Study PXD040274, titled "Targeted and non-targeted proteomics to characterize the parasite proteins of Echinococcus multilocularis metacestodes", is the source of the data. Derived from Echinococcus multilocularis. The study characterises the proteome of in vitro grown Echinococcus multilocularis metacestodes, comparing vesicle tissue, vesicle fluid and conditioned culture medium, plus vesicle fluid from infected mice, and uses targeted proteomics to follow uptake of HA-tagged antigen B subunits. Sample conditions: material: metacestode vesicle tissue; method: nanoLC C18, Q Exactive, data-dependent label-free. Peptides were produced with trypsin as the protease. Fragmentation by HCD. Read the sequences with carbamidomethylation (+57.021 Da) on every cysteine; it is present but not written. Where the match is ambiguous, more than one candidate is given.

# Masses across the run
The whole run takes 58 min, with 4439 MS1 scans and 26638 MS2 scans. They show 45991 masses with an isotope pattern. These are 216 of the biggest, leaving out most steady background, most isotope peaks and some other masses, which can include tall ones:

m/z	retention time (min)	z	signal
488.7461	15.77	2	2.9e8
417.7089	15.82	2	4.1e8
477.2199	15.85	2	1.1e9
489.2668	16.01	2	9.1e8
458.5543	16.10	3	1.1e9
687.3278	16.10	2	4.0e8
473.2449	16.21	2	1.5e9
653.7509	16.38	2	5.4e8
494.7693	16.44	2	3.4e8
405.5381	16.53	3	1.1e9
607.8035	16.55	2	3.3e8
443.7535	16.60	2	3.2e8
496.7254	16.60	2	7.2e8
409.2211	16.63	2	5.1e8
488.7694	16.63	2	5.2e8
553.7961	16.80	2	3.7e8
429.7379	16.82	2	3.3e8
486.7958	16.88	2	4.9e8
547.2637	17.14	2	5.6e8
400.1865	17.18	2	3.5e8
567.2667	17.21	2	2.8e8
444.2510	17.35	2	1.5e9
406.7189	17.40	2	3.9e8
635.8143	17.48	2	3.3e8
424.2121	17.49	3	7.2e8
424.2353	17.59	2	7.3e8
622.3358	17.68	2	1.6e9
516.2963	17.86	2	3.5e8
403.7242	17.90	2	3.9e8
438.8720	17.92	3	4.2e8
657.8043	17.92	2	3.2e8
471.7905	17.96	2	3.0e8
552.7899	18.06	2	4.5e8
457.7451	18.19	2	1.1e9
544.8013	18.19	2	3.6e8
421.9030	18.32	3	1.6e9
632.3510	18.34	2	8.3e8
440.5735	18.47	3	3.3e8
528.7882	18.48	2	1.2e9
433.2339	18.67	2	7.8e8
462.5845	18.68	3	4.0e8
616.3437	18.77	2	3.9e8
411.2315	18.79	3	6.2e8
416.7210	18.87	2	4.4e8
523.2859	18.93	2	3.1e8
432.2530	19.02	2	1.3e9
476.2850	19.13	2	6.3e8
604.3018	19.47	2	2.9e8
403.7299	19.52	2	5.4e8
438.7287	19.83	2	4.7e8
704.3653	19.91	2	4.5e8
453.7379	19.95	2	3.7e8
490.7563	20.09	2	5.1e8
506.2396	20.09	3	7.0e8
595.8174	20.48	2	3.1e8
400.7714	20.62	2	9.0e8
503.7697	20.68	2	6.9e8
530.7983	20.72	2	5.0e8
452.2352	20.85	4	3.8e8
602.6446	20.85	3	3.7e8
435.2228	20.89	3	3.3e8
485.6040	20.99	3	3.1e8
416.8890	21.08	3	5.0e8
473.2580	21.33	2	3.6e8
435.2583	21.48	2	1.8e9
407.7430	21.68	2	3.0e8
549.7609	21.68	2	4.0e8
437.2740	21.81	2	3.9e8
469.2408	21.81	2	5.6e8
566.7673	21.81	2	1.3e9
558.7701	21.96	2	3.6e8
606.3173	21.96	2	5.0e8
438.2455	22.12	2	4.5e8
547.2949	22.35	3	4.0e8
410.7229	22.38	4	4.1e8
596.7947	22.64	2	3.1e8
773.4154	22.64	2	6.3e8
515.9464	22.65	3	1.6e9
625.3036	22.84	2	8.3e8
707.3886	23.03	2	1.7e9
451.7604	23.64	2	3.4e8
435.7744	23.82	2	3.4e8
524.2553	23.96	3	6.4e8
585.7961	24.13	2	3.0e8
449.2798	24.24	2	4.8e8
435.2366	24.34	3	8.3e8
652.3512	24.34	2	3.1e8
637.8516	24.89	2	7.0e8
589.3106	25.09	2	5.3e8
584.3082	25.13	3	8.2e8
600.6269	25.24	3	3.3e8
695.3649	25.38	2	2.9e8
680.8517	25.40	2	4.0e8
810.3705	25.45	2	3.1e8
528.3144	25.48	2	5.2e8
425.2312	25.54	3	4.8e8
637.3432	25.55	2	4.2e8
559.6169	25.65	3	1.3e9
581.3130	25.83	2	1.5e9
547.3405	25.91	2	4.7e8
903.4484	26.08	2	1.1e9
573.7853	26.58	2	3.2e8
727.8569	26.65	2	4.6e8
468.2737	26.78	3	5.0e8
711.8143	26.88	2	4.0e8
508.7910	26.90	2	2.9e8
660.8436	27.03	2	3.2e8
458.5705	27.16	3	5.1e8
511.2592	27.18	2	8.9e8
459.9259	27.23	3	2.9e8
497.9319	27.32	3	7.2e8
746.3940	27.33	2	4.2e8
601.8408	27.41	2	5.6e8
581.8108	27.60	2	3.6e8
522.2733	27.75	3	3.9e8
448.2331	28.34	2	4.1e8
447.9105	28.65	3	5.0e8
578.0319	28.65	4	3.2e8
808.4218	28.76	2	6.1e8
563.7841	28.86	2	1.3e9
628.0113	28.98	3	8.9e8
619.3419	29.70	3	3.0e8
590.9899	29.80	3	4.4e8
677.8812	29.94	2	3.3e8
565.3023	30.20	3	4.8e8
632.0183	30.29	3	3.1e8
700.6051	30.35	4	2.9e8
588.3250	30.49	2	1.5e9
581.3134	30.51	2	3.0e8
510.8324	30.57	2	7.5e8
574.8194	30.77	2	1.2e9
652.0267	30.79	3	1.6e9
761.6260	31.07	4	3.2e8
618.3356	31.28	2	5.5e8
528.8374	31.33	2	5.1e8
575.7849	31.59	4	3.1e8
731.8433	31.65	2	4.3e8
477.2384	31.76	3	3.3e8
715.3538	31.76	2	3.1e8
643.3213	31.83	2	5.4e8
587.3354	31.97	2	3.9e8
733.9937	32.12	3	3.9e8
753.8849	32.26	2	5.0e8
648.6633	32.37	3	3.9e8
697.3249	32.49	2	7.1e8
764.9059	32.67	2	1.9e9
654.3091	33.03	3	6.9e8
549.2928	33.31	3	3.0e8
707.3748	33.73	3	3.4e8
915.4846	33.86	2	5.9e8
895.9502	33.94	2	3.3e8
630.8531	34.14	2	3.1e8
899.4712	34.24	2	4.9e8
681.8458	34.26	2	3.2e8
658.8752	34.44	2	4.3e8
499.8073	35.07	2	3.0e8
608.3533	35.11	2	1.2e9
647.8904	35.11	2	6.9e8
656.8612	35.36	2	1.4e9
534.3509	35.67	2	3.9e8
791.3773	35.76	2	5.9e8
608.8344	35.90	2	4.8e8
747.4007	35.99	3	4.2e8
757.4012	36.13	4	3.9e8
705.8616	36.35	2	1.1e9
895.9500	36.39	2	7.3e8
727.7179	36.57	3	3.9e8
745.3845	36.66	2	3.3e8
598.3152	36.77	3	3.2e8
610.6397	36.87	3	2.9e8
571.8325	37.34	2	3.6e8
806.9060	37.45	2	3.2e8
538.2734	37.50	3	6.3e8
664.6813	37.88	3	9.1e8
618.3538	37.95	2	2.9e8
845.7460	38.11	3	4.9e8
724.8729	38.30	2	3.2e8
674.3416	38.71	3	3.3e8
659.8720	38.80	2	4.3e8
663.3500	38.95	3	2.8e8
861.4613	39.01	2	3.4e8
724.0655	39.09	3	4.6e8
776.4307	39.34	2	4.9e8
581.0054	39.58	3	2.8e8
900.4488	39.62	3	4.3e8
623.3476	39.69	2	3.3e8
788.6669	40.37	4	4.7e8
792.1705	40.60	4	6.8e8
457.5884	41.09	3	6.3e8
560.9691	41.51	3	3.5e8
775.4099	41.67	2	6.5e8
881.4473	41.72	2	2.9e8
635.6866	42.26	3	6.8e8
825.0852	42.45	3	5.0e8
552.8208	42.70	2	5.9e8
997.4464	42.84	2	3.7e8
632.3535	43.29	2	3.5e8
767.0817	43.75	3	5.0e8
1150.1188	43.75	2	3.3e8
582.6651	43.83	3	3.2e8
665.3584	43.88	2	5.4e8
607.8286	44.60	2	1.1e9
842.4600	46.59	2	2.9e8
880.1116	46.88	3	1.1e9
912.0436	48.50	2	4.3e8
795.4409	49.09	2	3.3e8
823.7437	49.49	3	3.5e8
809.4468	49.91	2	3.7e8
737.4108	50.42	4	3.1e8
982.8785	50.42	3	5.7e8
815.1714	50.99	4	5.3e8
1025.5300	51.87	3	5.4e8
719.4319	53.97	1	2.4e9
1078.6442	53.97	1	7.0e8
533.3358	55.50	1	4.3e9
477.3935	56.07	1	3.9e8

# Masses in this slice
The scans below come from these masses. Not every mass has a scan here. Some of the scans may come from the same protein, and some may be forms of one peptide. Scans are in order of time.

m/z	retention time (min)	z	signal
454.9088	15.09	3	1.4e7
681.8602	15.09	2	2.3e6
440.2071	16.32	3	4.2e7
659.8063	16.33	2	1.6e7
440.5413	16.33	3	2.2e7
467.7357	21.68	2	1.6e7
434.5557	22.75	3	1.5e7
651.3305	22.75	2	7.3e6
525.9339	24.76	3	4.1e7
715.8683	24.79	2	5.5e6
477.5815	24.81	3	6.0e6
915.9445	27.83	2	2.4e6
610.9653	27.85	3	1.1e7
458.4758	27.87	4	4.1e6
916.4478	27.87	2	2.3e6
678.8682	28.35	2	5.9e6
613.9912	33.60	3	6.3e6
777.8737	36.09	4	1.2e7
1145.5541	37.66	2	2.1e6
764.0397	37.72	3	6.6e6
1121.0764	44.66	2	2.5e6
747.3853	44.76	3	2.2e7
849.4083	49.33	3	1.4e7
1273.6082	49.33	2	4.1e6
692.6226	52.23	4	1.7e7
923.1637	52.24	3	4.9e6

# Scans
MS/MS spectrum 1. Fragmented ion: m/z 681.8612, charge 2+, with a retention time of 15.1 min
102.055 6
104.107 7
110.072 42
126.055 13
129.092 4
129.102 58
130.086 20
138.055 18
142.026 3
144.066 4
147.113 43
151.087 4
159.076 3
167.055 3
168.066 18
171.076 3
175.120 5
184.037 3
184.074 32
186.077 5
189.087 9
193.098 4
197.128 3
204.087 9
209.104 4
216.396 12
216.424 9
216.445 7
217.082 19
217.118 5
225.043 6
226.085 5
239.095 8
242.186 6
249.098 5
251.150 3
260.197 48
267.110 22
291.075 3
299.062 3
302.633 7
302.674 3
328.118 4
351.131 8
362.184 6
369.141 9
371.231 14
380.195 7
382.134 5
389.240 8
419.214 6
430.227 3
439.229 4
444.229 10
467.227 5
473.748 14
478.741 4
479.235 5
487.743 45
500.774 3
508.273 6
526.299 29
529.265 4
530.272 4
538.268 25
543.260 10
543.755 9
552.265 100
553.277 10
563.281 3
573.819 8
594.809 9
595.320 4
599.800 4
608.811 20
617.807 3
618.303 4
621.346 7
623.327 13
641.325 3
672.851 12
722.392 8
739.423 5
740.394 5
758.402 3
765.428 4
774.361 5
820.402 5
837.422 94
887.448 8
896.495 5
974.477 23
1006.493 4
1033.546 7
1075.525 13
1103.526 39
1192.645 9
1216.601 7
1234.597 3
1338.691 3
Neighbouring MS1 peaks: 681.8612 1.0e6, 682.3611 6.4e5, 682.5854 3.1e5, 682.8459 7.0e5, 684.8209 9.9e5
Best candidate: SELHRVDHEIK, secure, 99%
From: 26s protease regulatory subunit 6a (EmuJ_001190500, A0A068XYP6)
Peak assignments:
b9²⁺: 552.27
b7: 837.42
y1-H2O: 129.10
y2: 260.20
b8²⁺: 487.74
y1: 147.11
immonium H: 110.07
b9: 1103.53
y4: 526.30
b8: 974.48
internal HE: 267.11
b10²⁺: 608.81
y1-NH3: 130.09
b2: 217.08
y3-H2O: 371.23
b5: 623.33
a9: 1075.53
precursor-H2O²⁺: 672.85
b9-H2O²⁺: 543.26
b9-NH3²⁺: 543.76
a2: 189.09
b6: 722.39
y3: 389.24
y9²⁺: 573.82
internal ELH: 380.20
b10: 1216.60
y8: 1033.55
immonium E: 102.06
y6-NH3²⁺: 362.18
y2-H2O: 242.19
y8-H2O²⁺: 508.27
b7²⁺: 419.21
y7: 896.50
internal HE-H2O: 249.10
b4: 467.23
internal DHE: 382.13
b8-NH3²⁺: 479.24
y6: 740.39
b7-NH3: 820.40
b10-H2O²⁺: 599.80
b8-H2O²⁺: 478.74
a4: 439.23
y5: 641.33
internal LH: 251.15

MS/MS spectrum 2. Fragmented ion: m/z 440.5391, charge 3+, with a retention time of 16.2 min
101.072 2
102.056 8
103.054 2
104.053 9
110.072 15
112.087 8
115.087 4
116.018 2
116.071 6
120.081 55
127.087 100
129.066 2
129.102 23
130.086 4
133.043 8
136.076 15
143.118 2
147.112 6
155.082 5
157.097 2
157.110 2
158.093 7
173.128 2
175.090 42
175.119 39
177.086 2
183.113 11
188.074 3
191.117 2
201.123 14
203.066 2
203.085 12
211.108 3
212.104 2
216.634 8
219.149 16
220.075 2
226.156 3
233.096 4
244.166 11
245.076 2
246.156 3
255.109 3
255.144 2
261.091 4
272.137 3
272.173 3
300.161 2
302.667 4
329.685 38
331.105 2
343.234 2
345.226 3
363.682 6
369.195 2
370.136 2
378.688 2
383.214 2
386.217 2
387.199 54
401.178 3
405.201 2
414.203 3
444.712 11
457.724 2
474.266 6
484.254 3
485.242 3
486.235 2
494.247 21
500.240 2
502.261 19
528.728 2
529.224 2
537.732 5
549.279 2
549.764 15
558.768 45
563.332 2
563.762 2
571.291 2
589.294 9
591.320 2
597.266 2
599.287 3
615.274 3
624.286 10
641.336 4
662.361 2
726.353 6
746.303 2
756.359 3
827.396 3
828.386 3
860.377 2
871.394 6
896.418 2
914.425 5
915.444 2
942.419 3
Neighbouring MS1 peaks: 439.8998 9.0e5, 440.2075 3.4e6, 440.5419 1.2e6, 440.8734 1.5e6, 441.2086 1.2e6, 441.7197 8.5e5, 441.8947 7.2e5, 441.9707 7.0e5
Best candidate: AMEVDDRPTER selected as M+1, secure, 99%
From: 26s protease regulatory subunit 6a (EmuJ_001190500, A0A068XYP6)
Peak assignments:
y6²⁺: 387.20
y9²⁺: 558.77
a2: 175.09
y1: 175.12
y5²⁺: 329.69
y8²⁺: 494.25
y4: 502.26
y9-H2O²⁺: 549.76
b2: 203.09
y7²⁺: 444.71
y10²⁺: 624.29
immonium M: 104.05
immonium E: 102.06
immonium R-NH3: 112.09
y1-NH3: 158.09
y7-NH3: 871.39
internal ME: 261.09
y5-NH3: 641.34
internal ME-CO: 233.10
internal DR: 272.14
y6-NH3: 756.36
y4-H2O: 484.25
y6-NH3²⁺: 378.69
y1-H2O: 157.11

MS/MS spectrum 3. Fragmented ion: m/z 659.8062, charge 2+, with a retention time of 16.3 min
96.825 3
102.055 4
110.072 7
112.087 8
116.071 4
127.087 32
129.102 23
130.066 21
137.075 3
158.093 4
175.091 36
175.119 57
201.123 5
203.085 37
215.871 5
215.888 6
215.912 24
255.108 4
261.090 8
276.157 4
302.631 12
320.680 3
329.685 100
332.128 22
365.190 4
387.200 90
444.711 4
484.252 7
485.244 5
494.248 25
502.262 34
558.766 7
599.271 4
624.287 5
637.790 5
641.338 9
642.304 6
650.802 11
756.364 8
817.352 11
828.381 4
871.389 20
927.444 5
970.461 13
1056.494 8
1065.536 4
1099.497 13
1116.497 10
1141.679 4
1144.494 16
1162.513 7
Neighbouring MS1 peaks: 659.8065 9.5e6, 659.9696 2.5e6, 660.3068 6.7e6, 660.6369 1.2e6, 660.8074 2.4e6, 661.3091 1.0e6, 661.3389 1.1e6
Best candidate: AMEVDDRPTER, secure, 99%
From: 26s protease regulatory subunit 6a (EmuJ_001190500, A0A068XYP6)
Peak assignments:
y5²⁺: 329.69
y6²⁺: 387.20
y1: 175.12
b2: 203.09
a2: 175.09
y4: 502.26
y8²⁺: 494.25
b3: 332.13
y7-NH3: 871.39
b10: 1144.49
y8-NH3: 970.46
y9-NH3: 1099.50
precursor-H2O²⁺: 650.80
b7: 817.35
a10: 1116.50
y5-NH3: 641.34
y6-NH3: 756.36
internal ME: 261.09
immonium R-NH3: 112.09
y9²⁺: 558.77
y4-H2O: 484.25
y10²⁺: 624.29
immonium E: 102.06
y1-NH3: 158.09
y7²⁺: 444.71
y5-H2O²⁺: 320.68

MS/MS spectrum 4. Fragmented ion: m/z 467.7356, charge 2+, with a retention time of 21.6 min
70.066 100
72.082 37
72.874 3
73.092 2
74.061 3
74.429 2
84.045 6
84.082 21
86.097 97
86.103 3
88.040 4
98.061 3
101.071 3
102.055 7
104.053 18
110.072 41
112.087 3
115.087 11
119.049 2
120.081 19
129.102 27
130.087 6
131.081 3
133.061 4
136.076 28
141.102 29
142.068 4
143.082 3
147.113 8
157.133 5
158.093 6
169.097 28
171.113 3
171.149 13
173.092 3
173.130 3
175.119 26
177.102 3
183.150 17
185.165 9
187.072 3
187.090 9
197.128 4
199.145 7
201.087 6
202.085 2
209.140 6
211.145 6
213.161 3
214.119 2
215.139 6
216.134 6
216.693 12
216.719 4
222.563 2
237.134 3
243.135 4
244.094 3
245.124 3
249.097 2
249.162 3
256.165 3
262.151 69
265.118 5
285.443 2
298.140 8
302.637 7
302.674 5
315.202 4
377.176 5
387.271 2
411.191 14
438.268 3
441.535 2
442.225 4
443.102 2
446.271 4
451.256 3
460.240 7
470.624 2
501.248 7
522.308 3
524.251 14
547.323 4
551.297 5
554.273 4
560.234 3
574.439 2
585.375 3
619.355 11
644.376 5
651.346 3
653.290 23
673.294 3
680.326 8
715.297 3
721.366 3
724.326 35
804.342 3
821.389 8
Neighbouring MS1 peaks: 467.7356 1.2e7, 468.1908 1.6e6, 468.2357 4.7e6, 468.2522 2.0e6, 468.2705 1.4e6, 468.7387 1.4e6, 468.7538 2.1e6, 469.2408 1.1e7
Best candidate: LPAEFDSR, secure, 99%
From: 26s protease regulatory subunit 6a (EmuJ_001190500, A0A068XYP6)
Peak assignments:
immonium P: 70.07
immonium L/I: 86.10
y2: 262.15
y6: 724.33
internal PA-CO: 141.10
internal PA: 169.10
y1: 175.12
y5: 653.29
immonium F: 120.08
a2: 183.15
y7²⁺: 411.19
y4: 524.25
y7: 821.39
internal PAE: 298.14
immonium E: 102.06
b2: 211.15
y1-NH3: 158.09
internal AE: 201.09
immonium E-H2O: 84.05
y3: 377.18
immonium D: 88.04
immonium R-NH3: 112.09
internal PAEFD: 560.23
y7-NH3: 804.34
y2-NH3: 245.12
internal AE-CO: 173.09

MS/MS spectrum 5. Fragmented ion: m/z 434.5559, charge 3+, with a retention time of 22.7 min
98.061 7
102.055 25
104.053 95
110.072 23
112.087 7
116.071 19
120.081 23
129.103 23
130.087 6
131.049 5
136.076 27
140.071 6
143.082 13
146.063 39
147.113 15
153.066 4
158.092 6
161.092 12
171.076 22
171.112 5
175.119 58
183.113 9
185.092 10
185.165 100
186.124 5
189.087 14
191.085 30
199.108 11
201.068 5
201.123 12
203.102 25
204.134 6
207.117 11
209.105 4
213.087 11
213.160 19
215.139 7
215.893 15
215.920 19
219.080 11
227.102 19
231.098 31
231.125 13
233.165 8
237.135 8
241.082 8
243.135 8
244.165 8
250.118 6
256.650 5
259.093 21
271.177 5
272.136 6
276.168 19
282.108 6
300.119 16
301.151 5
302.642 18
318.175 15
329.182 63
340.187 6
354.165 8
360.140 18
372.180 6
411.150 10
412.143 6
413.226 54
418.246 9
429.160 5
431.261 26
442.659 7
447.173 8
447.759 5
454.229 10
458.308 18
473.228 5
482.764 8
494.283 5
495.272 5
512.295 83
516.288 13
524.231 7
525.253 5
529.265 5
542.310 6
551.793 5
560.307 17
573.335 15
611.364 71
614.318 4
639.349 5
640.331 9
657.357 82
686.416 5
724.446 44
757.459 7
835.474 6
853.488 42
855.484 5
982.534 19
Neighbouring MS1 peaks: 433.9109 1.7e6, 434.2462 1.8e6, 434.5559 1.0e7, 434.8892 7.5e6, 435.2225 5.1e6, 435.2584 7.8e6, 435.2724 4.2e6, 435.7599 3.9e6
Best candidate: MSTEELVVHTR, secure, 99%
From: 26s protease regulatory subunit 6a (EmuJ_001190500, A0A068XYP6)
Peak assignments:
immonium M: 104.05
y4: 512.30
y5: 611.36
y1: 175.12
y3: 413.23
y6: 724.45
y7: 853.49
a2: 191.09
immonium E: 102.06
immonium H: 110.07
y8: 982.53
y2: 276.17
internal TEE: 360.14
y3²⁺: 207.12
b2: 219.08
y7-H2O²⁺: 418.25
internal EEL-H2O: 354.17
y8-H2O²⁺: 482.76
internal STEE: 447.17
immonium R-NH3: 112.09
internal EEL: 372.18
y7-H2O: 835.47
y1-NH3: 158.09
y4-H2O: 494.28
y4-NH3: 495.27
y4²⁺: 256.65
b2-H2O: 201.07
internal TEEL: 473.23
Probably mixed in: VIPELNGK/2 at m/z 435.26, with y1 147.11, y2 204.13, b2 213.16, y3 318.18, y4 431.26, y5 560.31, y6 657.36

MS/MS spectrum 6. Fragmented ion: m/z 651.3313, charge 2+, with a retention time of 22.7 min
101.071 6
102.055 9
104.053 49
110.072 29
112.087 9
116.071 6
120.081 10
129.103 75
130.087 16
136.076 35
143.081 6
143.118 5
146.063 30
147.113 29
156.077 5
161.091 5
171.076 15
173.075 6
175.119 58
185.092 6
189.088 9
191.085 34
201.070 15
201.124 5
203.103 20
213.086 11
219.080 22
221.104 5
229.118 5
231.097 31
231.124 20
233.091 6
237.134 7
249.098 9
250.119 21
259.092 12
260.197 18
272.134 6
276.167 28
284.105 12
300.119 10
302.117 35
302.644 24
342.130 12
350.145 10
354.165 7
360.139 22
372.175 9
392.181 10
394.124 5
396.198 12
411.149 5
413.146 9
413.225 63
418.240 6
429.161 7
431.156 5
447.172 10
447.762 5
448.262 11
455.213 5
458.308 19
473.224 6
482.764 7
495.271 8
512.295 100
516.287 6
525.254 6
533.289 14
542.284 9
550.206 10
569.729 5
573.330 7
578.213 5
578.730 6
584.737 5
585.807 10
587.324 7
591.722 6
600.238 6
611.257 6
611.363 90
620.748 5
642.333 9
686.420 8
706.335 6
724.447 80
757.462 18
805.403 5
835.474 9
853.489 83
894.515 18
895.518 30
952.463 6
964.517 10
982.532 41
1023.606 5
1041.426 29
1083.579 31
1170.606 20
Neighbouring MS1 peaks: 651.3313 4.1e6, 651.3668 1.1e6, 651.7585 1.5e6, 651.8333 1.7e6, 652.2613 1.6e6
Same neutral mass as scan 5, in a different charge state and at about the same time. The peaks in common include that scan's y1, y2, y3, y4, y5, y6, y7 and y8.
Best candidate: MSTEELVVHTR, secure, 99%
From: 26s protease regulatory subunit 6a (EmuJ_001190500, A0A068XYP6)
Peak assignments:
y4: 512.30
y5: 611.36
y7: 853.49
y6: 724.45
y3: 413.23
y1: 175.12
immonium M: 104.05
y8: 982.53
b3-H2O: 302.12
a2: 191.09
y9: 1083.58
internal TE: 231.10
immonium H: 110.07
y2: 276.17
internal TEE: 360.14
b2: 219.08
internal TE-CO: 203.10
y10: 1170.61
internal ST-H2O: 171.08
b2-H2O: 201.07
y9-H2O²⁺: 533.29
y3-NH3: 396.20
internal EE: 259.09
internal TEE-H2O: 342.13
internal TE-H2O: 213.09
internal STEE: 447.17
y10²⁺: 585.81
y8-H2O: 964.52
y7-H2O: 835.47
internal EEL: 372.18
internal ST: 189.09
immonium E: 102.06
immonium R-NH3: 112.09
y4-NH3: 495.27
y8-H2O²⁺: 482.76
internal EEL-H2O: 354.17
internal VH: 237.13
internal TEEL: 473.22
y7-H2O²⁺: 418.24
b5: 578.21
internal ST-CO: 161.09
b4-H2O: 431.16
Probably mixed in: NYKHAIDGLIR/2 at m/z 650.36, with y4 458.31, y6 686.42, y7 757.46, y8 894.52

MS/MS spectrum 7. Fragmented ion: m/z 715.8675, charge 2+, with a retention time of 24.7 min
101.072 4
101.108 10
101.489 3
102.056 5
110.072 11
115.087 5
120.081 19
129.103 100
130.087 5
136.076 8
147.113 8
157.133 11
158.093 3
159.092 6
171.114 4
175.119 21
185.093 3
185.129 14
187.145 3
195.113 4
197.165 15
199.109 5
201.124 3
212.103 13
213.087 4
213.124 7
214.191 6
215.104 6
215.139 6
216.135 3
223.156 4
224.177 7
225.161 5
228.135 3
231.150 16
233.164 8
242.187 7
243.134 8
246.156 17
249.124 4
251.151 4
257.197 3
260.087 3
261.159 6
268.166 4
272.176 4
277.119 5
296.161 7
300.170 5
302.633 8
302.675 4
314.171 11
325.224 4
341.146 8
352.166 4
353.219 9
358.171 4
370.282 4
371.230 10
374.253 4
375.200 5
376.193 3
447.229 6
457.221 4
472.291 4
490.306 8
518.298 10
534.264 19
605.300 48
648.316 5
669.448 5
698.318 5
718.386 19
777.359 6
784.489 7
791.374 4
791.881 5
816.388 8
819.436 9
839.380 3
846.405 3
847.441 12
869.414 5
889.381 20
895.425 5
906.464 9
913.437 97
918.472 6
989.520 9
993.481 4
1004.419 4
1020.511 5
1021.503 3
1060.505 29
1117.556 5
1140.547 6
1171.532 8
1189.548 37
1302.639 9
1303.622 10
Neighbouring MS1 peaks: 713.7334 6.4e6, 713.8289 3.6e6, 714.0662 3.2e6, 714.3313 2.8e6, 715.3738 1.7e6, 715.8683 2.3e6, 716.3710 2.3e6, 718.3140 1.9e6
Best candidate: KIEFPTPNEEAR, secure, 99%
From: 26s protease regulatory subunit 6a (EmuJ_001190500, A0A068XYP6)
Peak assignments:
y8: 913.44
y10: 1189.55
y9: 1060.51
y1: 175.12
immonium F: 120.08
y2: 246.16
a1: 101.11
b3: 371.23
b4: 518.30
y11: 1302.64
b3-H2O: 353.22
y10-H2O: 1171.53
a4: 490.31
internal PNE: 341.15
y7: 816.39
b2: 242.19
b2-H2O: 224.18
internal PTP: 296.16
a2: 214.19
y8-H2O: 895.43
y3: 375.20
immonium E: 102.06
y6-NH3: 698.32
b2-NH3: 225.16
y6²⁺: 358.17
y8²⁺: 457.22
y1-NH3: 158.09

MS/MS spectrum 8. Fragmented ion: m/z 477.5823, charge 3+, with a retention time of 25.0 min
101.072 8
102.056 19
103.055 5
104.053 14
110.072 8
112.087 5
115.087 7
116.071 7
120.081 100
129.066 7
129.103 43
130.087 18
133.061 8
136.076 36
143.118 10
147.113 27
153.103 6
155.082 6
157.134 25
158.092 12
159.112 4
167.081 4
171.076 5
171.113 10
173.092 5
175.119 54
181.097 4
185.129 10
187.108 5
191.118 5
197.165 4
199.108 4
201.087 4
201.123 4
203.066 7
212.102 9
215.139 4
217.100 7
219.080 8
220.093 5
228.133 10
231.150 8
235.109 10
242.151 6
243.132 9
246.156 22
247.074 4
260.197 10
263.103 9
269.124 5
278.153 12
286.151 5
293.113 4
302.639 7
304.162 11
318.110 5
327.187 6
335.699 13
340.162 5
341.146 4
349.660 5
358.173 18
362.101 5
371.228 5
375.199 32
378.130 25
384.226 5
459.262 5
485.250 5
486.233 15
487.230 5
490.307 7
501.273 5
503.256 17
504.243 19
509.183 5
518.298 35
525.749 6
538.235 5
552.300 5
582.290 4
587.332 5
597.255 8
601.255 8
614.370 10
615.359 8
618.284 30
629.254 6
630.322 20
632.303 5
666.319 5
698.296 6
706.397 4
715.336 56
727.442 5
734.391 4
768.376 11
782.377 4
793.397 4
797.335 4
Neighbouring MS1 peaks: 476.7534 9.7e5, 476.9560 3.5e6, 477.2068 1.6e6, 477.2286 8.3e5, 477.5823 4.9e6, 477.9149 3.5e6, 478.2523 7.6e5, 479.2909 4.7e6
Same neutral mass as scan 7, in a different charge state and at about the same time. The peaks in common include that scan's b3, b4, y1, y2, y3 and y6²⁺.
Best candidate: KIEFPTPNEEAR, secure, 99%
From: 26s protease regulatory subunit 6a (EmuJ_001190500, A0A068XYP6)
Peak assignments:
immonium F: 120.08
y6: 715.34
y1: 175.12
b4: 518.30
y3: 375.20
y5: 618.28
y2: 246.16
y4: 504.24
immonium E: 102.06
y6²⁺: 358.17
y4-H2O: 486.23
y1-NH3: 158.09
y5-NH3: 601.26
a4: 490.31
b4-NH3: 501.27
immonium R-NH3: 112.09
b3: 371.23
y6-NH3²⁺: 349.66
internal PNE: 341.15

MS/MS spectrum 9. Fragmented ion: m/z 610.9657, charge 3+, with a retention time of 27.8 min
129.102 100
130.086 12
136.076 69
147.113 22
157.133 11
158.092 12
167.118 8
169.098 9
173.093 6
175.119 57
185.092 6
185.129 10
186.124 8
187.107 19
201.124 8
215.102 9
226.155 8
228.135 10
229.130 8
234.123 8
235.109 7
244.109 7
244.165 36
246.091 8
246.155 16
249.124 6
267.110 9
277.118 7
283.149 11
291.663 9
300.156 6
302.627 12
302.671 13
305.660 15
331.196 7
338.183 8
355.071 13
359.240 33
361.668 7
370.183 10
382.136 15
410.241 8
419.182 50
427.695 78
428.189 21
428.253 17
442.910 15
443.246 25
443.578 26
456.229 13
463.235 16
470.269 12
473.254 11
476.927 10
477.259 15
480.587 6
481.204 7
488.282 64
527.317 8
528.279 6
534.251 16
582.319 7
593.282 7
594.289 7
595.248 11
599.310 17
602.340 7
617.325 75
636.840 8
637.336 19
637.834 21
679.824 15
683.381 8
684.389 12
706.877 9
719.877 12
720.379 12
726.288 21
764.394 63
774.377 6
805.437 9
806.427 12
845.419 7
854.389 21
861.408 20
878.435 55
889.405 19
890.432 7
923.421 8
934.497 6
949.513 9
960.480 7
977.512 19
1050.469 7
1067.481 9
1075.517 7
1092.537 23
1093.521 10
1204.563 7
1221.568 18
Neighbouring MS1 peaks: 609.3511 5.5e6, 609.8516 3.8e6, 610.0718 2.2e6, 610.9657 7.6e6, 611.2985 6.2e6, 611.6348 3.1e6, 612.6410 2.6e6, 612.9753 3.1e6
Best candidate: KMNVHEDVNFEELAR, secure, 99%
From: 26s protease regulatory subunit 6a (EmuJ_001190500, A0A068XYP6)
Peak assignments:
b7²⁺: 427.70
y5: 617.33
y4: 488.28
y6: 764.39
y1: 175.12
y7: 878.44
b7-NH3²⁺: 419.18
y3: 359.24
y9: 1092.54
b7: 854.39
y7-NH3: 861.41
internal DV-CO: 187.11
y8: 977.51
y10: 1221.57
y5-H2O: 599.31
b9²⁺: 534.25
y2: 246.16
internal HED: 382.14
b5²⁺: 305.66
y11²⁺: 679.82
b4-NH3: 456.23
y1-NH3: 158.09
y4-H2O: 470.27
b4: 473.25
internal LA-CO: 157.13
internal LA: 185.13
b6²⁺: 370.18
internal DV: 215.10
internal HE: 267.11
internal MN: 246.09
y2-NH3: 229.13
internal FE: 277.12
y8-NH3: 960.48
b6-NH3²⁺: 361.67
internal VHED: 481.20
b5-NH3: 593.28
b9-NH3: 1050.47
internal FE-CO: 249.12

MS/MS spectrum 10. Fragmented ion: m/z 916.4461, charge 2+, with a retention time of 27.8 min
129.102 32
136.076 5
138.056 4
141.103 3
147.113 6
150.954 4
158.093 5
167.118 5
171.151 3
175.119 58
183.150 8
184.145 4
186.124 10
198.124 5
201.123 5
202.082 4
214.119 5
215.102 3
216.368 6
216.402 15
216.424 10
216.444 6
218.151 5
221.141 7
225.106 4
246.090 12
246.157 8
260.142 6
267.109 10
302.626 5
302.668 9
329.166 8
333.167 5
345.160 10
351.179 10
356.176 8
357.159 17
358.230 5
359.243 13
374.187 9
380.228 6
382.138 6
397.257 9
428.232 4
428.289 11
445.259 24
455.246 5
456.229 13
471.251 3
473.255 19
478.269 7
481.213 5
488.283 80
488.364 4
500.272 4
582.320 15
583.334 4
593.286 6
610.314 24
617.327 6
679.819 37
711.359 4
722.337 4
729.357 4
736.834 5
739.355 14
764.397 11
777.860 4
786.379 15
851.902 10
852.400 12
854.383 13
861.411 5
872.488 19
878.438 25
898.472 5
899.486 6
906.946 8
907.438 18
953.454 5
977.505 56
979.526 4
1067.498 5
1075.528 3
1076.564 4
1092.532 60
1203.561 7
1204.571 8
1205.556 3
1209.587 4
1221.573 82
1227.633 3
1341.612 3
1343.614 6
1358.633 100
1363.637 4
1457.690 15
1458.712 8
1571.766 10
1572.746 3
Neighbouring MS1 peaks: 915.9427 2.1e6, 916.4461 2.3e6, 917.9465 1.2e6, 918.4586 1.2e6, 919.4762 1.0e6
Best candidate: KMNVHEDVNFEELAR selected as M+1, secure, 99%
From: 26s protease regulatory subunit 6a (EmuJ_001190500, A0A068XYP6)
Peak assignments:
y11: 1358.63
y10: 1221.57
y4: 488.28
y9: 1092.53
y1: 175.12
y8: 977.51
y11²⁺: 679.82
y7: 878.44
a4: 445.26
b5: 610.31
b4: 473.26
precursor-NH3²⁺: 907.44
b3-NH3: 357.16
y12: 1457.69
y13²⁺: 786.38
a5: 582.32
b6: 739.36
b7: 854.38
y3: 359.24
b4-NH3: 456.23
internal MN: 246.09
y14²⁺ 13C: 852.40
y6: 764.40
y14²⁺: 851.90
internal NVH: 351.18
internal NV-CO: 186.12
internal HE: 267.11
internal MNV: 345.16
y13: 1571.77
b3: 374.19
precursor-H2O²⁺: 906.95
b3-H2O: 356.18
y2: 246.16
y10-H2O 13C: 1204.57
y10-H2O: 1203.56
y5: 617.33
b11: 1343.61
b5-NH3: 593.29
internal HED: 382.14
b2: 260.14
internal NV: 214.12
b4-H2O: 455.25
b8: 953.45
y7-NH3: 861.41
b9: 1067.50
y1-NH3: 158.09
b12²⁺: 736.83
y12²⁺: 729.36
b6-NH3: 722.34
a6: 711.36
y13-NH3²⁺: 777.86
y4-NH3: 471.25
internal DV: 215.10
y11-NH3: 1341.61

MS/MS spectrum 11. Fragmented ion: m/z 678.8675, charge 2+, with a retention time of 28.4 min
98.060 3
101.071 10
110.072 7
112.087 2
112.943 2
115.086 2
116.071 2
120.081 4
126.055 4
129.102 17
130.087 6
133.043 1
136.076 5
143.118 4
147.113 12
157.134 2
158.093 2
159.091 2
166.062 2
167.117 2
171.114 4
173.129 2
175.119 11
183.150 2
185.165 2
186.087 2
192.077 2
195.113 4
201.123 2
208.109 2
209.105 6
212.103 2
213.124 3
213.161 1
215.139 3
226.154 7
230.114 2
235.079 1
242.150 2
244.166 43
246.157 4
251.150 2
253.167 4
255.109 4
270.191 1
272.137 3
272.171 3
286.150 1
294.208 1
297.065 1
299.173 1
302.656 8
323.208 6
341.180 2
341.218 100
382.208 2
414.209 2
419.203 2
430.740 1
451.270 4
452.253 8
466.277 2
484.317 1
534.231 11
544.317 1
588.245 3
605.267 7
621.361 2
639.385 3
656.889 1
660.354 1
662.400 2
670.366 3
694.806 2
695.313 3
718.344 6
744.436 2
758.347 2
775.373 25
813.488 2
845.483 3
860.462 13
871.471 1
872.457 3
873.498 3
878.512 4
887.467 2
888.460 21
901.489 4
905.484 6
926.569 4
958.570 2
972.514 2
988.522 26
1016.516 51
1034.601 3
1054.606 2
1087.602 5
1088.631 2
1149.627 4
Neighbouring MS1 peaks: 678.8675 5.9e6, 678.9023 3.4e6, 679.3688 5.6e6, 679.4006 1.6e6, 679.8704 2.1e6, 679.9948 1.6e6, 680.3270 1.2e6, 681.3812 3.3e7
Best candidate: DRFDAIGIQPPK, secure, 99%
From: 26s protease regulatory subunit 6a (EmuJ_001190500, A0A068XYP6)
Peak assignments:
y3: 341.22
b9: 1016.52
y2: 244.17
a9: 988.52
b7: 775.37
b8: 888.46
y1-H2O: 129.10
a8: 860.46
y1: 147.11
b4: 534.23
immonium Q: 101.07
y4-NH3: 452.25
y2-H2O: 226.15
b5: 605.27
y3-H2O: 323.21
b6: 718.34
y1-NH3: 130.09
internal PP: 195.11
immonium F: 120.08
b2-NH3: 255.11
internal IG-CO: 143.12
internal IG: 171.11
y4-H2O: 451.27
b2: 272.14
y6: 639.39
b5-NH3: 588.25
internal IQ: 242.15
immonium R-NH3: 112.09
y11²⁺: 621.36
b3: 419.20
b7-NH3: 758.35
internal PP-CO: 167.12
internal GIQ: 299.17

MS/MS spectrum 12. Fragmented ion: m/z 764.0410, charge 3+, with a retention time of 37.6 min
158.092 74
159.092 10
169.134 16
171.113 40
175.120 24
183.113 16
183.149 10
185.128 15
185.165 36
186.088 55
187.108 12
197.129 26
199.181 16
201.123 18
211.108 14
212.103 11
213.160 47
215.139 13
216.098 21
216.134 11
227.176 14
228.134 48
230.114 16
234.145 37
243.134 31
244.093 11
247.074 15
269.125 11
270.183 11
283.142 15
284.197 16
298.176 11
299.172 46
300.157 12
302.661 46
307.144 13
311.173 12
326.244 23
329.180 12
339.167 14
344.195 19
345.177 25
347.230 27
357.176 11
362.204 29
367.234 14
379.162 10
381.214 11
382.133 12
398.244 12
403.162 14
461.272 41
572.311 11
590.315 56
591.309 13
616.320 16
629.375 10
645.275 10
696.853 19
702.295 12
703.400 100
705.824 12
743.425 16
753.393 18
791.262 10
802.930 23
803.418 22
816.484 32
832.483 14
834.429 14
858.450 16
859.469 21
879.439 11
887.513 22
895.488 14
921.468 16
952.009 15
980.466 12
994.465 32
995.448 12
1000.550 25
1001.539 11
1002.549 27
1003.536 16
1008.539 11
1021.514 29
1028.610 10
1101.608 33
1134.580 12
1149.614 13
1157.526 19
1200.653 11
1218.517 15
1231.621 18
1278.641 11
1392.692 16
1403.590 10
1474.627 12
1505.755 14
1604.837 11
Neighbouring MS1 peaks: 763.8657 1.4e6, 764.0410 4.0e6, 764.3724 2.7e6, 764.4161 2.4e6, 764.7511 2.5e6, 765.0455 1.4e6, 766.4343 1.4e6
Best candidate: NATQVVHEDYMDAILEVQSK, secure, 99%
From: 26s protease regulatory subunit 6a (EmuJ_001190500, A0A068XYP6)
Peak assignments:
y6: 703.40
a2: 158.09
y5: 590.32
b2: 186.09
y4: 461.27
y2: 234.15
b9: 994.47
y7: 816.48
y3: 362.20
y9: 1002.55
y3-NH3: 345.18
y8: 887.51
b10: 1157.53
y3-H2O: 344.20
internal EVQ-H2O: 339.17
internal TQV: 329.18
internal DAI: 300.16
internal TQV-H2O: 311.17
b13: 1474.63
b12²⁺: 702.30
y11-H2O: 1278.64
y5-H2O: 572.31
internal EVQ: 357.18
y2-H2O: 216.13
b3-H2O: 269.13
b8: 879.44
b12: 1403.59
Probably mixed in: VPTPNVSVVDLTCK/2 at m/z 764.90, with b2 197.13, b3 298.18, y2 307.14, y8 921.47, b10 1008.54, y10 1134.58

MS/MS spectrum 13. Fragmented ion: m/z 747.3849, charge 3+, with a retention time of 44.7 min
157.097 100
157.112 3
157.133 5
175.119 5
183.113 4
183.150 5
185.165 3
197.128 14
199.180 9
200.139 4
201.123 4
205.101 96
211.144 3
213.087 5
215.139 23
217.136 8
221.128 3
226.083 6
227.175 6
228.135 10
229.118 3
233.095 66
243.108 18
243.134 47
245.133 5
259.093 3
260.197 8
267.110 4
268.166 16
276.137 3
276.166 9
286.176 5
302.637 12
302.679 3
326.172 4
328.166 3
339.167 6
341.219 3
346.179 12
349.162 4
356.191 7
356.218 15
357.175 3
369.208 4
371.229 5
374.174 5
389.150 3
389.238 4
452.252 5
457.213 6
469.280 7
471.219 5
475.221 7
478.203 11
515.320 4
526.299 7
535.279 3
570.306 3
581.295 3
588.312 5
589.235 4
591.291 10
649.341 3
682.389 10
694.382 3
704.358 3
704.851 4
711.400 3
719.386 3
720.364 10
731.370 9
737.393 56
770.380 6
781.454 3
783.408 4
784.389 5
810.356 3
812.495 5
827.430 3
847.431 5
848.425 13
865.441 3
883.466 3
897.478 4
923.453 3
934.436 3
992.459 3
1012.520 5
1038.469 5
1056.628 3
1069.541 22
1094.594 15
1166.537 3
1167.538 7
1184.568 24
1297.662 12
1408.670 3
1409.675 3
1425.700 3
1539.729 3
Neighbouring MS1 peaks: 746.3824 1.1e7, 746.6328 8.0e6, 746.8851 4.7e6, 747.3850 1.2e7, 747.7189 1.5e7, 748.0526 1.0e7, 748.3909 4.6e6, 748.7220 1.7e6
Best candidate: TMLELLNQLDGFQPNHEIK, secure, 99%
From: 26s protease regulatory subunit 6a (EmuJ_001190500, A0A068XYP6)
Peak assignments:
a2: 205.10
b2: 233.10
y6: 737.39
internal LE: 243.13
y10: 1184.57
internal LE-CO: 215.14
y9: 1069.54
internal NQ: 243.11
internal LEL: 356.22
y7-NH3: 848.43
y11: 1297.66
b3: 346.18
internal PNHE: 478.20
internal LN: 228.14
internal PNHEI: 591.29
y6-NH3: 720.36
internal LL-CO: 199.18
internal ML-CO: 217.14
y2: 260.20
y4: 526.30
internal LLNQ: 469.28
internal LNQ: 356.19
b4: 475.22
y10-NH3: 1167.54
internal LL: 227.18
b4-H2O: 457.21
y13²⁺: 770.38
y8: 1012.52
internal MLE: 374.17
internal ML: 245.13
y3-H2O: 371.23
b5: 588.31
internal NQLD: 471.22
y3: 389.24
y12-NH3²⁺: 704.85
internal HE: 267.11
internal PNH: 349.16
internal LD-CO: 201.12
internal LN-CO: 200.14
y15²⁺: 883.47
y9²⁺: 535.28
y12-H2O²⁺: 704.36
internal QLD: 357.18
internal LD: 229.12
internal LLN: 341.22
y12: 1425.70
b3-H2O: 328.17
y6-H2O: 719.39

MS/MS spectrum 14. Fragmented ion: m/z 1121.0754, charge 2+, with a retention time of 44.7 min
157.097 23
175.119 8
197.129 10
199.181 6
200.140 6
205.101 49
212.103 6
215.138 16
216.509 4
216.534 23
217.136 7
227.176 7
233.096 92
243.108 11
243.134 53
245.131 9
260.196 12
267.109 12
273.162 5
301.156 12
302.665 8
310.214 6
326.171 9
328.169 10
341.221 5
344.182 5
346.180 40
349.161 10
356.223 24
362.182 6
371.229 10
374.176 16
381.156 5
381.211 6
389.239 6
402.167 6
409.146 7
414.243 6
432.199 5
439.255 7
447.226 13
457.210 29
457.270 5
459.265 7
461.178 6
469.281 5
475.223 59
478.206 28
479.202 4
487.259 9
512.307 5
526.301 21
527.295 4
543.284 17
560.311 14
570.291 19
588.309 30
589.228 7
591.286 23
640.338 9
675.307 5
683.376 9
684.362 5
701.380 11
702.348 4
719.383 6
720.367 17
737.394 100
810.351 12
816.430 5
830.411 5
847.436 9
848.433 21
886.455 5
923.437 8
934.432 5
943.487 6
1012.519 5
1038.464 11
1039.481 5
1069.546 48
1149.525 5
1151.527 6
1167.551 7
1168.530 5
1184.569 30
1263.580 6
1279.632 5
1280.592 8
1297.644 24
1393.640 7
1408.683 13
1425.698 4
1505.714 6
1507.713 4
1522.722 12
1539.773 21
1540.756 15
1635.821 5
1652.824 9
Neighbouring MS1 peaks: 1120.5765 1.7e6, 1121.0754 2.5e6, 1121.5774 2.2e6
Best candidate: TMLELLNQLDGFQPNHEIK selected as M+1, secure, 99%
From: 26s protease regulatory subunit 6a (EmuJ_001190500, A0A068XYP6)
Peak assignments:
y6: 737.39
b2: 233.10
b4: 475.22
internal LE: 243.13
a2: 205.10
y9: 1069.55
b3: 346.18
b5: 588.31
y10: 1184.57
b4-H2O: 457.21
internal PNHE: 478.21
y11: 1297.64
internal PNHEI: 591.29
y7-NH3: 848.43
y4: 526.30
y13: 1539.77
b5-H2O: 570.29
y6-NH3: 720.37
internal LE-CO: 215.14
internal MLE: 374.18
a5: 560.31
a4: 447.23
y12-NH3: 1408.68
y13-NH3: 1522.72
internal HE: 267.11
y2: 260.20
internal NQ: 243.11
b6: 701.38
internal PNH: 349.16
y3-H2O: 371.23
b3-H2O: 328.17
b6-H2O: 683.38
y7-H2O: 847.44
internal ML: 245.13
y5: 640.34
y14: 1652.82
internal MLEL: 487.26
internal ML-CO: 217.14
internal LL: 227.18
y10-NH3: 1167.55
b8: 943.49
internal LL-CO: 199.18
y6-H2O: 719.38
y3: 389.24
internal PN: 212.10
y8: 1012.52
y11-H2O: 1279.63
internal LLN: 341.22
y14-NH3: 1635.82
y12: 1425.70

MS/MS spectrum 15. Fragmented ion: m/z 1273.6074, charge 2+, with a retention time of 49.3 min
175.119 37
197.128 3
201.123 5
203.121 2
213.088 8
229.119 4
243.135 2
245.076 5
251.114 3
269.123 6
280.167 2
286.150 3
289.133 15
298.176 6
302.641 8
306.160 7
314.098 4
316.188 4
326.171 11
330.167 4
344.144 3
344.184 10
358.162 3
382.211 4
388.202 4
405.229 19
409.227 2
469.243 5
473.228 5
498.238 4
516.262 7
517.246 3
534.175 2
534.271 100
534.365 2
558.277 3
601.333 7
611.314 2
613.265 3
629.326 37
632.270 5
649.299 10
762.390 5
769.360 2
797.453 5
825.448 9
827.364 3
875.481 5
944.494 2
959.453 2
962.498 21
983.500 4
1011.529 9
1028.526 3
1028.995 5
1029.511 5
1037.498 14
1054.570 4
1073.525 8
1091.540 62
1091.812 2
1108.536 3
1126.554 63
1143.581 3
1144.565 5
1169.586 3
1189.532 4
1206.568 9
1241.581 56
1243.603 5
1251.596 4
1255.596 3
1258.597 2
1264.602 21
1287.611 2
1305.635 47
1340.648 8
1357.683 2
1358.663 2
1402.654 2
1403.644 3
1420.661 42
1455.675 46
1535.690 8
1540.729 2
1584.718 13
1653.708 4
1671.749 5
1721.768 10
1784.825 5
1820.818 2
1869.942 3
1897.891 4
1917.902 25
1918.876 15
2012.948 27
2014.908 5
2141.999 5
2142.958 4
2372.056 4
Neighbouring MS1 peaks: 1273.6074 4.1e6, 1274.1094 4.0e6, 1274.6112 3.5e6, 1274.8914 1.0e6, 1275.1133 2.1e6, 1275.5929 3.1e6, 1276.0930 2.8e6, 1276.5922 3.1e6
Best candidate: (+42.01)-TSIERPVWDDVDESLIDEVMR, secure, 99%
From: 26s protease regulatory subunit 6a (EmuJ_001190500, A0A068XYP6)
Peak assignments:
y4: 534.27
b9: 1126.55
y9: 1091.54
b10: 1241.58
y11: 1305.64
b12: 1455.68
y12: 1420.66
b5: 629.33
y1: 175.12
b17: 2012.95
y16: 1917.90
precursor-H2O²⁺: 1264.60
y8: 962.50
y3: 405.23
y2-NH3: 289.13
y17²⁺: 1037.50
b13: 1584.72
b3-H2O: 326.17
b3: 344.18
y5: 649.30
y14: 1721.77
y10: 1206.57
b7: 825.45
b8: 1011.53
y13: 1535.69
b11: 1340.65
y9-H2O: 1073.53
b2-H2O: 213.09
y4-H2O: 516.26
y2: 306.16
a5: 601.33
b4: 473.23
a7: 797.45
b18: 2142.00
b14: 1671.75
internal DE: 245.08
internal SI: 201.12
y17-NH3²⁺: 1029.00
b15: 1784.83
y5-NH3: 632.27
internal PVWD: 498.24
y3-NH3: 388.20
internal ID: 229.12
a3: 316.19
y10-NH3: 1189.53
internal SIE: 330.17
internal PVWDD: 613.27
internal VDE: 344.14
internal PV: 197.13
internal IDE: 358.16
y4-NH3: 517.25
y12-NH3: 1403.64
internal ER: 286.15
b9-H2O: 1108.54
internal IE: 243.14
y8-H2O: 944.49
b5-H2O: 611.31
y16²⁺: 959.45
y12-H2O: 1402.65

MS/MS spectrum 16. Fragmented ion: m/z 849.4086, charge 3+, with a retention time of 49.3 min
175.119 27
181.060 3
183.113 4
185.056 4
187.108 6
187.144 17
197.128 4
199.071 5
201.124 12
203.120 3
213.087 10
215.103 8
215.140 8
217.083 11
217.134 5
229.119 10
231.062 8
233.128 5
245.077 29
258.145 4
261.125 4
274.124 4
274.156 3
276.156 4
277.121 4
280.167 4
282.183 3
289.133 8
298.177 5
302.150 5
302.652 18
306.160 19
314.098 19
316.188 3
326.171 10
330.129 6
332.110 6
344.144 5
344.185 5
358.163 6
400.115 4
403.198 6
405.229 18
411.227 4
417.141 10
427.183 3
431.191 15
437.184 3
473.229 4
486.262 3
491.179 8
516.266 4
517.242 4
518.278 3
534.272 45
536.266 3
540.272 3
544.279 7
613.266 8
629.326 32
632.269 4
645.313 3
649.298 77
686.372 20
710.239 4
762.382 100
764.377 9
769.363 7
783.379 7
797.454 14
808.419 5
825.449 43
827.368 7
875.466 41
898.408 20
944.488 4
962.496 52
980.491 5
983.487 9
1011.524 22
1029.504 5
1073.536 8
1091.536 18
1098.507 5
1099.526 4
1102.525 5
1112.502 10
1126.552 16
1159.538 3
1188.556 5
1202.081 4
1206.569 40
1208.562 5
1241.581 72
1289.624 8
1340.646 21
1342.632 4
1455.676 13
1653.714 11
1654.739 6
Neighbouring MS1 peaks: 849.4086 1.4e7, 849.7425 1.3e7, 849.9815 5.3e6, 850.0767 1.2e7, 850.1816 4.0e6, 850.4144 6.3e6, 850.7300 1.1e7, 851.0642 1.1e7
Same neutral mass as scan 15, in a different charge state and at about the same time. Shared peaks include scan 15's y1, y2, y3, y4, y5, y8, y9 and y10.
Best candidate: (+42.01)-TSIERPVWDDVDESLIDEVMR, secure, 99%
From: 26s protease regulatory subunit 6a (EmuJ_001190500, A0A068XYP6)
Peak assignments:
y6: 762.38
y5: 649.30
b10: 1241.58
y8: 962.50
y4: 534.27
b7: 825.45
y7: 875.47
y10: 1206.57
b5: 629.33
internal DE: 245.08
y1: 175.12
b8: 1011.52
b11: 1340.65
internal DES-H2O: 314.10
y2: 306.16
y9: 1091.54
y3: 405.23
b9: 1126.55
a7: 797.45
b12: 1455.68
internal SI: 201.12
internal ES: 217.08
b3-H2O: 326.17
internal WDD: 417.14
internal ID: 229.12
b2-H2O: 213.09
y2-NH3: 289.13
internal DD: 231.06
y9-H2O: 1073.54
internal PVWDD: 613.27
internal DV: 215.10
b14-H2O²⁺: 827.37
internal DV-CO: 187.11
internal DES: 332.11
internal DDV: 330.13
internal IDE: 358.16
b14-NH3: 1654.74
y10-H2O: 1188.56
internal VDE: 344.14
internal ES-H2O: 199.07
b3: 344.19
b7-NH3: 808.42
y4-H2O: 516.27
y5-NH3: 632.27
internal PV: 197.13
y20²⁺: 1202.08
internal SI-H2O: 183.11
b4: 473.23
y4-NH3: 517.24
y8-H2O: 944.49
a3: 316.19
y3²⁺: 203.12

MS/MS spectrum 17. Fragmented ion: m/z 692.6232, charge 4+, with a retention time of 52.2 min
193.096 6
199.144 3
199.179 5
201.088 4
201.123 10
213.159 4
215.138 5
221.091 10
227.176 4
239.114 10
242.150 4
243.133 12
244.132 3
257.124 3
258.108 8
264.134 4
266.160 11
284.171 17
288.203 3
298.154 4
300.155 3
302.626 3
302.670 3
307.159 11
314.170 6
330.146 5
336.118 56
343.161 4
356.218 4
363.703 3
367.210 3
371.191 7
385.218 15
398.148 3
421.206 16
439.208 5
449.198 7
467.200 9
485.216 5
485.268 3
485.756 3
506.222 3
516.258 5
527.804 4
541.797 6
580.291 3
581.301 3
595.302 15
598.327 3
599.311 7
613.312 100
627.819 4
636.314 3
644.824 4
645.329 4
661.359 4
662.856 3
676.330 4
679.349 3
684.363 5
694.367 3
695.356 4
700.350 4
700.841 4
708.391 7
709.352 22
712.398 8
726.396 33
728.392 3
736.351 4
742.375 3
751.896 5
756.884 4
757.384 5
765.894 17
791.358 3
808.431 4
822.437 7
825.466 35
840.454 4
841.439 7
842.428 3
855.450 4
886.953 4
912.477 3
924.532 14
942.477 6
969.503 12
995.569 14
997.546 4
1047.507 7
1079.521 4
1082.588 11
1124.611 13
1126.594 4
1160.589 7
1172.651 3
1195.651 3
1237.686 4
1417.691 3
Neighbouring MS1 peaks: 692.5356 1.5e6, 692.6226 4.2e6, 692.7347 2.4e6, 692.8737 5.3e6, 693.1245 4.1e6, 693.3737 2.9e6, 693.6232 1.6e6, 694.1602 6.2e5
Best candidate: YGDIGGLDKQIQELIEAVVLPMTHK, secure, 99%
From: 26s protease regulatory subunit 6a (EmuJ_001190500, A0A068XYP6)
Peak assignments:
y5: 613.31
b3: 336.12
y7: 825.47
y6: 726.40
b13²⁺: 709.35
y2: 284.17
b14²⁺: 765.89
a4: 421.21
y3: 385.22
y5-H2O: 595.30
y9: 995.57
y8: 924.53
y10: 1124.61
internal EL: 243.13
y5²⁺: 307.16
y2-H2O: 266.16
b2: 221.09
internal TH: 239.11
internal QE: 258.11
b11: 1160.59
internal IQE: 371.19
b15²⁺: 822.44
b4: 449.20
y6-H2O: 708.39
b10: 1047.51
internal IEA: 314.17
a2: 193.10
internal LI-CO: 199.18
y4: 516.26
internal EL-CO: 215.14
b14-NH3²⁺: 757.38
internal PMT: 330.15
internal QI: 242.15
y11: 1237.69
b7: 676.33
b13-NH3²⁺: 700.84
internal EA: 201.09
internal GDIG: 343.16
internal VL: 213.16
y7-NH3: 808.43
internal LI: 227.18
b14-H2O²⁺: 756.88
b21²⁺: 1126.59
b16²⁺: 886.95
internal ELI: 356.22
y5-H2O²⁺: 298.15
b13-H2O²⁺: 700.35
b12²⁺: 644.82
b12²⁺ 13C: 645.33
internal EAV: 300.16
b12-NH3²⁺: 636.31
y6²⁺: 363.70
internal VV: 199.14
internal LDKQ: 485.27
b5: 506.22
b8: 791.36
b13: 1417.69
y3-H2O: 367.21

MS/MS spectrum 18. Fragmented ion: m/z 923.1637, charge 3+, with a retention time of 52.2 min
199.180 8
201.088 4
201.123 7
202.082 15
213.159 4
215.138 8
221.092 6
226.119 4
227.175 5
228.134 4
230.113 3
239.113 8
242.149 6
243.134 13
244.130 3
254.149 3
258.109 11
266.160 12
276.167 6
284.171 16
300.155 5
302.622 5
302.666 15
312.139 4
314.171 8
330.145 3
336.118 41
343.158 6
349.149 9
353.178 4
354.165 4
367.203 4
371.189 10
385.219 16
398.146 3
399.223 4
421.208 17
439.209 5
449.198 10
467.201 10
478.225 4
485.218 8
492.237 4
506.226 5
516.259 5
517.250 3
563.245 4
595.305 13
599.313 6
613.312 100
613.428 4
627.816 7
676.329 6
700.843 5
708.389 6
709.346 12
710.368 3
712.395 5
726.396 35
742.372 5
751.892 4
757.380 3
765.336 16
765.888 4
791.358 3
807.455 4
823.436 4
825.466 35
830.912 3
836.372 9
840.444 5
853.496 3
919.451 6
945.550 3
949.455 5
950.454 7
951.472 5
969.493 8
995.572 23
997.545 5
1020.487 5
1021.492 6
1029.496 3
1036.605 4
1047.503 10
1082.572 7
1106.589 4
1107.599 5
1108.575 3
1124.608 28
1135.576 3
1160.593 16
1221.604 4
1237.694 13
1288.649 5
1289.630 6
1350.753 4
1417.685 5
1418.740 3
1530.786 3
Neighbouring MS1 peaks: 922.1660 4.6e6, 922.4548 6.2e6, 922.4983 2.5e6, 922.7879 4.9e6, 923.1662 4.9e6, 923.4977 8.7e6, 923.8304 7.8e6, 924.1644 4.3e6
Same neutral mass as scan 17, at another charge and at about the same time. Recurring here: scan 17's y3, y4, y5, y6, y7, y9, y10 and y11.
Best candidate: YGDIGGLDKQIQELIEAVVLPMTHK, secure, 99%
From: 26s protease regulatory subunit 6a (EmuJ_001190500, A0A068XYP6)
Peak assignments:
y5: 613.31
b3: 336.12
y7: 825.47
y6: 726.40
y10: 1124.61
y9: 995.57
a4: 421.21
y3: 385.22
b11: 1160.59
y2: 284.17
internal EL: 243.13
y11: 1237.69
y5-H2O: 595.31
b13²⁺: 709.35
y2-H2O: 266.16
internal QE: 258.11
internal IQE: 371.19
b4: 449.20
b10: 1047.50
internal TH: 239.11
internal EL-CO: 215.14
internal LI-CO: 199.18
internal IEA: 314.17
b9: 919.45
y6-H2O: 708.39
internal QI: 242.15
b2: 221.09
internal GDIG: 343.16
b7: 676.33
b13: 1417.69
internal EAV: 300.16
internal LI: 227.18
b13-NH3²⁺: 700.84
y10-NH3: 1107.60
b12: 1288.65
y4: 516.26
b5: 506.23
b14²⁺: 765.89
y3-H2O: 367.20
y7-H2O: 807.46
b6: 563.25
internal EA: 201.09
internal IQE-H2O: 353.18
internal EAVV: 399.22
internal IGG: 228.13
a5: 478.23
internal PMT-H2O: 312.14
internal VL: 213.16
y10-H2O: 1106.59
b14-NH3²⁺: 757.38
b10-H2O: 1029.50
internal DK: 244.13
b14: 1530.79
b8: 791.36
internal PMT: 330.15
internal QE-CO: 230.11

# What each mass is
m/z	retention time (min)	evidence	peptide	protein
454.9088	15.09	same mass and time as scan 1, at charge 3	SELHRVDHEIK	26s protease regulatory subunit 6a (A0A068XYP6)
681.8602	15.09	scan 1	SELHRVDHEIK	26s protease regulatory subunit 6a (A0A068XYP6)
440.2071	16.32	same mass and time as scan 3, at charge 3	AMEVDDRPTER	26s protease regulatory subunit 6a (A0A068XYP6)
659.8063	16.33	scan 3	AMEVDDRPTER	26s protease regulatory subunit 6a (A0A068XYP6)
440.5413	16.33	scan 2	AMEVDDRPTER selected as M+1	26s protease regulatory subunit 6a (A0A068XYP6)
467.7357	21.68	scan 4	LPAEFDSR	26s protease regulatory subunit 6a (A0A068XYP6)
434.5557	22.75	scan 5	MSTEELVVHTR	26s protease regulatory subunit 6a (A0A068XYP6)
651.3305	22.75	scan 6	MSTEELVVHTR	26s protease regulatory subunit 6a (A0A068XYP6)
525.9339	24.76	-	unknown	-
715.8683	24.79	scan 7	KIEFPTPNEEAR	26s protease regulatory subunit 6a (A0A068XYP6)
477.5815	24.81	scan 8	KIEFPTPNEEAR	26s protease regulatory subunit 6a (A0A068XYP6)
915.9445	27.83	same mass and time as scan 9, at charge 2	KMNVHEDVNFEELAR	26s protease regulatory subunit 6a (A0A068XYP6)
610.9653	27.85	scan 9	KMNVHEDVNFEELAR	26s protease regulatory subunit 6a (A0A068XYP6)
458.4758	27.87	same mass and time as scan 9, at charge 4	KMNVHEDVNFEELAR	26s protease regulatory subunit 6a (A0A068XYP6)
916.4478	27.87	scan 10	KMNVHEDVNFEELAR selected as M+1	26s protease regulatory subunit 6a (A0A068XYP6)
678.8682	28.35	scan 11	DRFDAIGIQPPK	26s protease regulatory subunit 6a (A0A068XYP6)
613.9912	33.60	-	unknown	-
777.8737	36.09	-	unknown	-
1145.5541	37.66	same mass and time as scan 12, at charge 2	NATQVVHEDYMDAILEVQSK	26s protease regulatory subunit 6a (A0A068XYP6)
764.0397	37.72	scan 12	NATQVVHEDYMDAILEVQSK	26s protease regulatory subunit 6a (A0A068XYP6)
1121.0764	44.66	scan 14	TMLELLNQLDGFQPNHEIK selected as M+1	26s protease regulatory subunit 6a (A0A068XYP6)
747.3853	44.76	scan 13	TMLELLNQLDGFQPNHEIK	26s protease regulatory subunit 6a (A0A068XYP6)
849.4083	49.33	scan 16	(+42.01)-TSIERPVWDDVDESLIDEVMR	26s protease regulatory subunit 6a (A0A068XYP6)
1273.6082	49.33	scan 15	(+42.01)-TSIERPVWDDVDESLIDEVMR	26s protease regulatory subunit 6a (A0A068XYP6)
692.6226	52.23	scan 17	YGDIGGLDKQIQELIEAVVLPMTHK	26s protease regulatory subunit 6a (A0A068XYP6)
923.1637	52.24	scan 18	YGDIGGLDKQIQELIEAVVLPMTHK	26s protease regulatory subunit 6a (A0A068XYP6)

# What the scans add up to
- Scans 1, 2, 3, 4, 5, 6, 7, 8, 9, 10, 11, 12, 13, 14, 15, 16, 17 and 18: 11 peptides of 26s protease regulatory subunit 6a (EmuJ_001190500, A0A068XYP6). These scans cover residues 2-33, 44-54, 151-158, 161-208, 296-314, 338-349, 359-373 and 398-417 of its 426 residues.